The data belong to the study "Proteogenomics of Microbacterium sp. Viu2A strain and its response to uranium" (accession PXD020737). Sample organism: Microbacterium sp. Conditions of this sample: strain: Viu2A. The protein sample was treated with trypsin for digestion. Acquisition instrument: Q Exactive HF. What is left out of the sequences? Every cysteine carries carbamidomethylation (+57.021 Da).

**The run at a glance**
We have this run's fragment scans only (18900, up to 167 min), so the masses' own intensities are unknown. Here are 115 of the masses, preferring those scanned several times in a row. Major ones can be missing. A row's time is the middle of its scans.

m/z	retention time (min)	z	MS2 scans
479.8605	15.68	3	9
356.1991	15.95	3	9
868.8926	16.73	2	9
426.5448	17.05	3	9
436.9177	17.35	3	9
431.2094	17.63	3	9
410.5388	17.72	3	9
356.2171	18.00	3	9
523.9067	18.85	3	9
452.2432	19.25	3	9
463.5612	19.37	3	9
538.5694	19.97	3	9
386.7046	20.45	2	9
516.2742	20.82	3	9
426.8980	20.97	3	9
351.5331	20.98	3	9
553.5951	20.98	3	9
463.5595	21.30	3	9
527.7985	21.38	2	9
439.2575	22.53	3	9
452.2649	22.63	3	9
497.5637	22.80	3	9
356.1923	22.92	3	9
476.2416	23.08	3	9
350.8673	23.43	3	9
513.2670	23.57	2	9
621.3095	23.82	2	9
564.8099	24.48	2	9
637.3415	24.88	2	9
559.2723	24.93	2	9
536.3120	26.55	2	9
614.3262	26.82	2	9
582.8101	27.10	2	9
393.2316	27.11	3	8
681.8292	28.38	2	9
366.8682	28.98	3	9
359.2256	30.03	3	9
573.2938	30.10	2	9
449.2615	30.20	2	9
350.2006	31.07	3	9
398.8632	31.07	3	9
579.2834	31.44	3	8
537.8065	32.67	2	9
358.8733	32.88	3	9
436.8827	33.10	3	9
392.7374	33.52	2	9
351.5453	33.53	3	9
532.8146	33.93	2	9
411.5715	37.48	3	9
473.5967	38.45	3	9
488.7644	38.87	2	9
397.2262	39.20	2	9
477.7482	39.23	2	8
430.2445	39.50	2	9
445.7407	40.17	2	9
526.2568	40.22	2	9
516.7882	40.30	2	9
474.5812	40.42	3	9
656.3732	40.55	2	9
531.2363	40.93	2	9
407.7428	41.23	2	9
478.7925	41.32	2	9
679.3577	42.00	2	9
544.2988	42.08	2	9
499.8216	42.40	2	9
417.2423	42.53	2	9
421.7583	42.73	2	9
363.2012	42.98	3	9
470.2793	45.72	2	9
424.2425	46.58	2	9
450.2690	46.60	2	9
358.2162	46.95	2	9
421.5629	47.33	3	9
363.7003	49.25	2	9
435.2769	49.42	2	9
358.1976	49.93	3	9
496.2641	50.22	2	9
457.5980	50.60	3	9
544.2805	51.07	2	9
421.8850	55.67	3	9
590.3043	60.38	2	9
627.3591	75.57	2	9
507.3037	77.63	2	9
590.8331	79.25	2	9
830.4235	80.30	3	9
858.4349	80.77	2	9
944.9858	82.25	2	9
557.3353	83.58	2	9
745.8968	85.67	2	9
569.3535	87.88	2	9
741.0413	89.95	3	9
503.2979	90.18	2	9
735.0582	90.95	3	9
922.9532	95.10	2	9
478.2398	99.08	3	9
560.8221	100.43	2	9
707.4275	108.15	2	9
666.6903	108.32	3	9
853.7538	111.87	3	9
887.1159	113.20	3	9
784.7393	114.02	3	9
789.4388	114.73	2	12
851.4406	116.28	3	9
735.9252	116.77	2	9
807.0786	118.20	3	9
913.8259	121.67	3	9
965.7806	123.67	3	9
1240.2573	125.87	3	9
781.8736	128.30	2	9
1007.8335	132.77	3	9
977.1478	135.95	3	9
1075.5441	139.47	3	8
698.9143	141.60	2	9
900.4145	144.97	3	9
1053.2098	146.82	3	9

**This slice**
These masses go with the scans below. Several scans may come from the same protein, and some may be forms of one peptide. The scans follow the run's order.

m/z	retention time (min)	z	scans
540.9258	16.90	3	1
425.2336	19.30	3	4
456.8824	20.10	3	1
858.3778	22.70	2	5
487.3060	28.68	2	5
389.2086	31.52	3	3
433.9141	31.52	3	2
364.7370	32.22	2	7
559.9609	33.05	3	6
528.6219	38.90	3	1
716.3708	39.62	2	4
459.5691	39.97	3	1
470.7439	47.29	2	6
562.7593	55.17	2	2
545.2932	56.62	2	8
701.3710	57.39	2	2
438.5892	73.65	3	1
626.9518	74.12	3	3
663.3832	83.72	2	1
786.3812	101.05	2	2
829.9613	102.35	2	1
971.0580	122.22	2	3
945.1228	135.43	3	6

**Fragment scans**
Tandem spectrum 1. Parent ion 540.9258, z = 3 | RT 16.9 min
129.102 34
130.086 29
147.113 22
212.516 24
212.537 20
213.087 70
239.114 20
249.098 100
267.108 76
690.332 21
Ranked matches:
1. (ac)-SHPDITTHQTQGEK	60%
What each peak is: b2-H2O 249.10, b2 267.11, internal PD 213.09, y1-H2O 129.10, y1-NH3 130.09, y1 147.11, y6 690.33, a2 239.11

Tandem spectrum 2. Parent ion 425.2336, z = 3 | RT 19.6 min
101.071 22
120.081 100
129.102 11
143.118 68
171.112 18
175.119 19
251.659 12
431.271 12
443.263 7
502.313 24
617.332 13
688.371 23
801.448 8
Ranked matches:
1. AVQSSLADAGAKR	99%
What each peak is: a2 143.12, y5 502.31, y7 688.37, immonium Q 101.07, y1 175.12, b2 171.11, y6 617.33, y4 431.27, y5(2+) 251.66, y8 801.45

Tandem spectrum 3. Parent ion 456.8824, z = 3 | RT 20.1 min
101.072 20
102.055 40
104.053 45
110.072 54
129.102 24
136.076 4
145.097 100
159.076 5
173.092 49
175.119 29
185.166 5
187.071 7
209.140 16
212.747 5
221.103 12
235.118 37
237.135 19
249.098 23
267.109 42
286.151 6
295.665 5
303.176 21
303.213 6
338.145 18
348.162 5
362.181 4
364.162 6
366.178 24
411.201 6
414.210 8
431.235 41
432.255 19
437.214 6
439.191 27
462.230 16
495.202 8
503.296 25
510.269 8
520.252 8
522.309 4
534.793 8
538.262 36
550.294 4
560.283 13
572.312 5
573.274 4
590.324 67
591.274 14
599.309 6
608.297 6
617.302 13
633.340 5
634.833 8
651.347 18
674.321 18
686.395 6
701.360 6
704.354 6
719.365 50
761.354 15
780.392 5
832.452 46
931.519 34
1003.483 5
Ranked matches:
1. MPHELSGGEQQR	99%
What each peak is: immonium H 110.07, immonium M 104.05, y3 431.24, immonium E 102.06, y1 175.12, y2 303.18, immonium Q 101.07, y6 674.32, y7 761.35, y5 617.30, y4 560.28, y3-NH3 414.21, b4 495.20, b5 608.30, internal PHE 364.16, y2-NH3 286.15, b6(2+) 348.16, y9 1003.48
Probably co-isolated: TAEHVIESAERK, 3+, precursor 457.24. Ions: b2 173.09, y2 303.21, y3 432.26, b4 439.19, y4 503.30, b5 538.26, y5 590.32, b6 651.35, y6 719.37, b7 780.39, y7 832.45, y8 931.52

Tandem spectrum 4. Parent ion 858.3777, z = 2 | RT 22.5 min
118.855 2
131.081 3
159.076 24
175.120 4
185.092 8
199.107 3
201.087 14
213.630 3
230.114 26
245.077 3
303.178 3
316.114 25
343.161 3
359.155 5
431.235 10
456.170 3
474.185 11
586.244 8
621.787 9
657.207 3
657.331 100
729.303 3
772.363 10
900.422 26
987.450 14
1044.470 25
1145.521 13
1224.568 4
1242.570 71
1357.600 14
Ranked matches:
1. SAAEDPTGSGADPEQQR	99%
What each peak is: y5 657.33, y12 1242.57, b3 230.11, y8 900.42, y10 1044.47, internal AED 316.11, b2 159.08, y9 987.45, internal AE 201.09, y13 1357.60, y11 1145.52, b5 474.19, y6 772.36, y3 431.24, y12(2+) 621.79, b4 359.16, y12-H2O 1224.57, y1 175.12, a2 131.08, internal PTGS 343.16, internal ED 245.08, internal PT 199.11, b8 729.30, y2 303.18, b5-H2O 456.17

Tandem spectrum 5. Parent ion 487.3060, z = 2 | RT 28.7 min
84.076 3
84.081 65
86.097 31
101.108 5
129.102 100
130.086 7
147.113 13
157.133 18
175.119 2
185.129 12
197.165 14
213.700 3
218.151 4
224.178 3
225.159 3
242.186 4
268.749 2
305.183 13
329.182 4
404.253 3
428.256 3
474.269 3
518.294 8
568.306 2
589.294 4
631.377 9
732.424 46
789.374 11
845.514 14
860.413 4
Ranked matches:
1. KITLNVSAK	99%
What each peak is: y1-H2O 129.10, immonium K-NH3 84.08, y7 732.42, immonium L/I 86.10, y8 845.51, y1 147.11, y3 305.18, y6 631.38, y5 518.29, y1-NH3 130.09, a1 101.11, internal TLN 329.18, y2 218.15, b2 242.19, b2-NH3 225.16, y4 404.25, b2-H2O 224.18

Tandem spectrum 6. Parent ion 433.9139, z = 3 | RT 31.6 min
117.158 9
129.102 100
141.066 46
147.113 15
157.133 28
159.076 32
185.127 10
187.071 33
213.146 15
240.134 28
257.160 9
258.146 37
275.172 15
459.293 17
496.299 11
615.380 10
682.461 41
Ranked matches:
1. ADQEKLGVAIQK	90%
What each peak is: y1-H2O 129.10, y2-NH3 258.15, b2 187.07, a2 159.08, y4 459.29, y1 147.11, y2 275.17, y6 615.38, y2-H2O 257.16

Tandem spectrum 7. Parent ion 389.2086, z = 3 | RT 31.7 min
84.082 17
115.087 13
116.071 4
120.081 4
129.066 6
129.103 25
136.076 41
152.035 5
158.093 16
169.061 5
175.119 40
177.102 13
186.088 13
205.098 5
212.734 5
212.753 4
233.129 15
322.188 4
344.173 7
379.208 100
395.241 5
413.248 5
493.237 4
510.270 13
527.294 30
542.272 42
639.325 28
Ranked matches:
1. GQKVNPYGFR	99%
What each peak is: y3 379.21, y4 542.27, immonium Y 136.08, y1 175.12, b5 527.29, y5 639.33, immonium K-NH3 84.08, a2 158.09, b5-NH3 510.27, internal GF-CO 177.10, b2 186.09, b4 413.25, b2-NH3 169.06, b4-H2O 395.24, internal GF 205.10, immonium F 120.08, y2 322.19

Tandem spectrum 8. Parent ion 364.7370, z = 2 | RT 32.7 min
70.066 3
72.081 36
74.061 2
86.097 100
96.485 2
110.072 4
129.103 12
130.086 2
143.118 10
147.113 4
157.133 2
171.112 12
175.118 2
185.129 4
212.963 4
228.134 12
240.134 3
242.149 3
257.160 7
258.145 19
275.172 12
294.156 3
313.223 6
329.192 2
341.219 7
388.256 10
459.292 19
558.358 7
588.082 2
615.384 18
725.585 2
Compared with scan 6, this peptide measures about 571.26 Da lighter. Shared peaks include scan 6's y1, y2, y4 and y6.
Ranked matches:
1. LGVAIQK	99%
What each peak is: immonium L/I 86.10, immonium V 72.08, y4 459.29, y2-NH3 258.15, y6 615.38, b2 171.11, internal GVA 228.13, y2 275.17, y1-H2O 129.10, y3 388.26, a2 143.12, y2-H2O 257.16, y5 558.36, b4 341.22, a4 313.22, internal AI 185.13, y1 147.11, internal IQ 242.15, y1-NH3 130.09, internal AI-CO 157.13

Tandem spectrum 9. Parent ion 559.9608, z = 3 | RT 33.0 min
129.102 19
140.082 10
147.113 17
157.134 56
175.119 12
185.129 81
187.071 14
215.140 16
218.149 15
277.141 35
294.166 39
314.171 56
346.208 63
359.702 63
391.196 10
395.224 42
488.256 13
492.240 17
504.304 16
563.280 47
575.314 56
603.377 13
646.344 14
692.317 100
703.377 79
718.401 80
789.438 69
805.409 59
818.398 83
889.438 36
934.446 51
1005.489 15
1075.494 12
Ranked matches:
1. HRPLVDAADGATQGAAK	99%
What each peak is: y9 818.40, b6 718.40, y8 703.38, b7 789.44, b6(2+) 359.70, y4 346.21, y6 575.31, b7(2+) 395.22, b2 294.17, y10 889.44, b2-NH3 277.14, y1-H2O 129.10, y1 147.11, b4 504.30, y2 218.15, y7 646.34, internal DA 187.07, b9(2+) 488.26, b5 603.38, y12 1075.49

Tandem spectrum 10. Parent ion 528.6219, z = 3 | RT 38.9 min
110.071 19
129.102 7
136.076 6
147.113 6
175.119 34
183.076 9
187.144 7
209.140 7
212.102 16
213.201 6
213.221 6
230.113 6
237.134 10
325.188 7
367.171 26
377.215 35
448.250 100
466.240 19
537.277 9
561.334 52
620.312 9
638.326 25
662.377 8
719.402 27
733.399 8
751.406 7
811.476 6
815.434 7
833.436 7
Ranked matches:
1. TQHVATLNGTLATTR	99%
What each peak is: y4 448.25, y5 561.33, y3 377.22, y1 175.12, y7 719.40, b3 367.17, b6 638.33, b4 466.24, immonium H 110.07, b2-H2O 212.10, internal HV 237.13, b5 537.28, b6-H2O 620.31, b7-H2O 733.40, y6 662.38, internal HV-CO 209.14, b7 751.41, y8 833.44, y8-H2O 815.43, b2 230.11

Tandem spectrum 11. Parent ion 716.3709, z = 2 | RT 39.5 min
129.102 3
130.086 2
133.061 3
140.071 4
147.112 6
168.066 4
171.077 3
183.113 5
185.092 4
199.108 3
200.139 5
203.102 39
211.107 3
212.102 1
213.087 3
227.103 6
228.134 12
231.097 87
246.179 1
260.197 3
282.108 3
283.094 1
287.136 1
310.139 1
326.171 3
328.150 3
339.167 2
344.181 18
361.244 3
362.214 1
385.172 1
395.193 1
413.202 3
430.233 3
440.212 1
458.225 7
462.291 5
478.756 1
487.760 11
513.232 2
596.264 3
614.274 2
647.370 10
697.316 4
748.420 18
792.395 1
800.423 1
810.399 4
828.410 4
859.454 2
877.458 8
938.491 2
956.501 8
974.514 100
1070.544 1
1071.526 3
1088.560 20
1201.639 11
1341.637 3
Ranked matches:
1. TELNPETGQTTIK	99%
What each peak is: y9 974.51, b2 231.10, a2 203.10, y10 1088.56, b3 344.18, y7 748.42, internal LN 228.13, y9(2+) 487.76, y11 1201.64, y6 647.37, y8 877.46, y9-H2O 956.50, b4 458.23, internal PE 227.10, y1 147.11, y4 462.29, internal LN-CO 200.14, internal PE-CO 199.11, y3 361.24, y2 260.20, y10-NH3 1071.53, b2-H2O 213.09, b3-H2O 326.17, internal PET 328.15, y1-H2O 129.10, y8-H2O(2+) 430.23, y1-NH3 130.09, internal PETGQT 614.27, internal PETGQ 513.23, y8-H2O 859.45, internal PETG 385.17, b4-H2O 440.21, internal PET-H2O 310.14, y9-H2O(2+) 478.76, internal TGQ 287.14, internal NP 212.10, y10-H2O 1070.54

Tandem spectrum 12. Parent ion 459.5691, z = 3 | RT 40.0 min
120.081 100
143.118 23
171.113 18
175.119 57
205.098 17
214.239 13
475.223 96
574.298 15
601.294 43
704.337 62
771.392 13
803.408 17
Ranked matches:
1. VAFRDDVVGQDR	90%
What each peak is: immonium F 120.08, y4 475.22, b6 704.34, y1 175.12, a2 143.12, b2 171.11, b7 803.41, y5 574.30

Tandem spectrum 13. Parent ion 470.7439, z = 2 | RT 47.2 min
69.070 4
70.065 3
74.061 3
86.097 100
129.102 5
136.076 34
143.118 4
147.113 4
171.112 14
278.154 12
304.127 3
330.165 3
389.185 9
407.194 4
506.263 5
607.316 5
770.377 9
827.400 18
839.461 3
Ranked matches:
1. IGYTVEMK	99%
What each peak is: immonium L/I 86.10, immonium Y 136.08, y7 827.40, b2 171.11, y2 278.15, y6 770.38, y3-H2O 389.19, y4 506.26, y1-H2O 129.10, y5 607.32, y1 147.11, y3 407.19, a2 143.12, immonium T 74.06, internal TVE 330.17

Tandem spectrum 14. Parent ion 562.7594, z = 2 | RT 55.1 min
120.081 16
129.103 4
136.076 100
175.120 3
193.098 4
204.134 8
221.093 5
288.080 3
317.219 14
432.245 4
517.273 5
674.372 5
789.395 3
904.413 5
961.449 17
Ranked matches:
1. YGDDIEDLGK	99%
What each peak is: immonium Y 136.08, y9 961.45, y3 317.22, y2 204.13, b2 221.09, y8 904.41, y6 674.37, a2 193.10, y1-H2O 129.10, y4 432.25, y7 789.40, internal GDD 288.08

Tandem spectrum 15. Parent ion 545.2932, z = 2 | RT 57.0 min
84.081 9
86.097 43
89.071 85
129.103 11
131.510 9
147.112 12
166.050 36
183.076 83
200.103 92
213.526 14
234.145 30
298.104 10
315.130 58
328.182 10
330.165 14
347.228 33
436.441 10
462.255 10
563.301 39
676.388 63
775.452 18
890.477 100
Ranked matches:
1. AQDVLTDLSK	99%
What each peak is: y8 890.48, b2 200.10, b2-NH3 183.08, y6 676.39, b3 315.13, immonium L/I 86.10, y5 563.30, y3 347.23, y2 234.15, y7 775.45, internal LTD 330.17, y1 147.11, y1-H2O 129.10, b3-NH3 298.10, y4 462.26, immonium K-NH3 84.08

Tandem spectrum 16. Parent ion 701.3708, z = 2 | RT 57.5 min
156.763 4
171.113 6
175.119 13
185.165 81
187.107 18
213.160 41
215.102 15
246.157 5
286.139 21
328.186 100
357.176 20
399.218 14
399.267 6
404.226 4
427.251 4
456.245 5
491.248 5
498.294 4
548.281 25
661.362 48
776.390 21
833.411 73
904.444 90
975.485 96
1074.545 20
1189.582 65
Ranked matches:
1. VIDVAAGDLGSSAAR	99%
What each peak is: b3 328.19, y11 975.49, y10 904.44, a2 185.17, y9 833.41, y13 1189.58, y7 661.36, b2 213.16, y6 548.28, y8 776.39, internal DVA 286.14, internal DVAA 357.18, y12 1074.55, internal DV-CO 187.11, internal DV 215.10, y1 175.12, internal VA 171.11, y2 246.16, b4 427.25, y4 404.23, b5 498.29

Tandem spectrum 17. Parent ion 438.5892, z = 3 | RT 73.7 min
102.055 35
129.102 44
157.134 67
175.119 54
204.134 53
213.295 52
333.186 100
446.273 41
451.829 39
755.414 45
Ranked matches:
1. ARVGIEELLGTR	90%
What each peak is: y3 333.19, y1 175.12, b7 755.41, y4 446.27, immonium E 102.06

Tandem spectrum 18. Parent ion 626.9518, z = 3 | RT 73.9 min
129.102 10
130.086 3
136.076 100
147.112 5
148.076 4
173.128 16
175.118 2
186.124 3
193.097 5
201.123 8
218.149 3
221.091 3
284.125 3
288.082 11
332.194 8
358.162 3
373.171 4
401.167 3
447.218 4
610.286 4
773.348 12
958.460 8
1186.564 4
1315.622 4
Relative to scan 14, the neutral mass is about 754.33 Da heavier. The peaks in common include scan 14's b2. Shifted by that mass: scan 14's y2 to 958.46 (y8 here), y4 to 1186.56 (y10 here).
Ranked matches:
1. YGDDIEDLGKYYDNAK	99%
What each peak is: immonium Y 136.08, y6 773.35, internal GDD 288.08, y1-H2O 129.10, y8 958.46, y3 332.19, y2-NH3 201.12, a2 193.10, y1 147.11, y5 610.29, y11 1315.62, y4 447.22, y10 1186.56, y2 218.15, internal GDDI 401.17, internal DIE 358.16, y1-NH3 130.09, internal GK 186.12, b2 221.09

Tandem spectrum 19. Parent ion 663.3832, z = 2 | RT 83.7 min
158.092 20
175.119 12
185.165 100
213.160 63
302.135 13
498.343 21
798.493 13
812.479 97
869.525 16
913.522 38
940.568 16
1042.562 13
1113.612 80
Ranked matches:
1. IVAETPGAIWIR	90%
What each peak is: a2 185.17, y7 812.48, y10 1113.61, b2 213.16, y8 913.52, y1-NH3 158.09, y9 1042.56, internal AET 302.14, y1 175.12

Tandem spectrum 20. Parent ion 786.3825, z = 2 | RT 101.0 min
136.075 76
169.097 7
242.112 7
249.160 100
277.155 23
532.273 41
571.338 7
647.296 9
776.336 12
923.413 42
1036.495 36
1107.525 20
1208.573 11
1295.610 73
Ranked matches:
1. YISTALFEDLRED	99%
What each peak is: a2 249.16, immonium Y 136.08, y11 1295.61, y7 923.41, y4 532.27, y8 1036.50, b2 277.16, y9 1107.53, y6 776.34, y10 1208.57, y5 647.30

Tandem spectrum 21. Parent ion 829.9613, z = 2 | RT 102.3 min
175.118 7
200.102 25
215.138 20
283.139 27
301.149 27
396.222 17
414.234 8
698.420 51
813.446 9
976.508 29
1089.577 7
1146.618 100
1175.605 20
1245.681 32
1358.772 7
Ranked matches:
1. AQTLVGLYDAPEILR	99%
What each peak is: y10 1146.62, y6 698.42, y11 1245.68, y8 976.51, b3 301.15, b3-H2O 283.14, b2 200.10, internal TL 215.14, b4-H2O 396.22, y7 813.45, b4 414.23, y1 175.12, y12 1358.77

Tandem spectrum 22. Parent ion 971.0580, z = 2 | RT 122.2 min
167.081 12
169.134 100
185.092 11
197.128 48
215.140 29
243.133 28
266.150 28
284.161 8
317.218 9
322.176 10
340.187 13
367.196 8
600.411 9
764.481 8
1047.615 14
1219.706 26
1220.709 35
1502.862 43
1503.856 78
Ranked matches:
1. EIPVPSVTAGNIYAVIGLK	90%
What each peak is: y15 M+1 1503.86, y15 1502.86, y12 M+1 1220.71, a2 215.14, b2 243.13, internal VPS-H2O 266.15, y12 1219.71, y10 1047.62, b3 340.19, b3-H2O 322.18, y3 317.22, y6 600.41, internal VPS 284.16

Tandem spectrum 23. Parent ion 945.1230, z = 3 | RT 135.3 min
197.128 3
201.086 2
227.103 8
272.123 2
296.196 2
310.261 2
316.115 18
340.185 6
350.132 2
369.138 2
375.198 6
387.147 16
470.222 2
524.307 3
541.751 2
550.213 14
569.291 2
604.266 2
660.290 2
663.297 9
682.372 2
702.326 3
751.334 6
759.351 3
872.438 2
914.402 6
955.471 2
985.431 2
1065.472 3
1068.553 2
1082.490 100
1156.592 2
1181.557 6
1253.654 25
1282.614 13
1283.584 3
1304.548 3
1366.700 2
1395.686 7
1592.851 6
Ranked matches: none found

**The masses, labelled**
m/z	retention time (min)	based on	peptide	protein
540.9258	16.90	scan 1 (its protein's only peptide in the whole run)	(ac)-SHPDITTHQTQGEK (uncertain)	Agglutinin receptor (A0AAJ6AQC7), if the peptide is right (rests on one peptide)
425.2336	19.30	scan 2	AVQSSLADAGAKR	ppc
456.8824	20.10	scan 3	MPHELSGGEQQR	ftsE
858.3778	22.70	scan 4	SAAEDPTGSGADPEQQR	ppc
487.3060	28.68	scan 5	KITLNVSAK	rpmB
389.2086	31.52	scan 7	GQKVNPYGFR	rpsC
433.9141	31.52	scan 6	ADQEKLGVAIQK	fusA
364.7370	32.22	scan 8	LGVAIQK	fusA
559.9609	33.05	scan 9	HRPLVDAADGATQGAAK	serS
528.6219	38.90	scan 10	TQHVATLNGTLATTR	serS
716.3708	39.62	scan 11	TELNPETGQTTIK	fusA
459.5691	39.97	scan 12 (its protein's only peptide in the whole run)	VAFRDDVVGQDR	DUF11 domain-containing protein (A0AAD3X4N1) (rests on one peptide)
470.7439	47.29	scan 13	IGYTVEMK	Glycine betaine ABC transporter substrate-binding protein (A0AAD3WZC9)
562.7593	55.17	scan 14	YGDDIEDLGK	Glycine betaine ABC transporter substrate-binding protein (A0AAD3WZC9)
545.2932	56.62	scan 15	AQDVLTDLSK	fusA
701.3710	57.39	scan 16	VIDVAAGDLGSSAAR	serS
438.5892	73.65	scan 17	ARVGIEELLGTR	era
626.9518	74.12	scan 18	YGDDIEDLGKYYDNAK	Glycine betaine ABC transporter substrate-binding protein (A0AAD3WZC9)
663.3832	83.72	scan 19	IVAETPGAIWIR	cysK
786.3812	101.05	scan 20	YISTALFEDLRED	cysK
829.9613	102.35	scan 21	AQTLVGLYDAPEILR	Isocitrate lyase/phosphoenolpyruvate mutase family protein (A0AAJ5SH37)
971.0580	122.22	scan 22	EIPVPSVTAGNIYAVIGLK	fusA
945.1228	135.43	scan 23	unlabelled	-

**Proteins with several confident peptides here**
- Scans 2 and 4: 2 peptides of Phosphoenolpyruvate carboxylase (ppc, A0A4Y4BB56, Microbacterium maritypicum). These scans cover residues 395-407 and 864-880 of its 897 residues.
- Scans 6, 8, 11, 15 and 22: 5 peptides of Elongation factor G (fusA, A0A4Y4B0X9, Microbacterium maritypicum). These scans cover residues 2-11, 371-389, 426-437 and 447-459 of its 704 residues.
- Scans 9, 10 and 16: 3 peptides of Serine--tRNA ligase (serS, A0A4Y4B7L3, Microbacterium maritypicum). These scans cover residues 316-330 and 365-396 of its 438 residues.
- Scans 13, 14 and 18: 3 peptides of Glycine betaine ABC transporter substrate-binding protein (F6W70_16165, A0AAD3WZC9, Microbacterium maritypicum). These scans cover residues 67-74 and 110-125 of its 301 residues.
- Scans 19 and 20: 2 peptides of Cysteine synthase A (cysK, A0ACD4B229, Microbacterium maritypicum). These scans cover residues 133-144 and 300-312 of its 312 residues.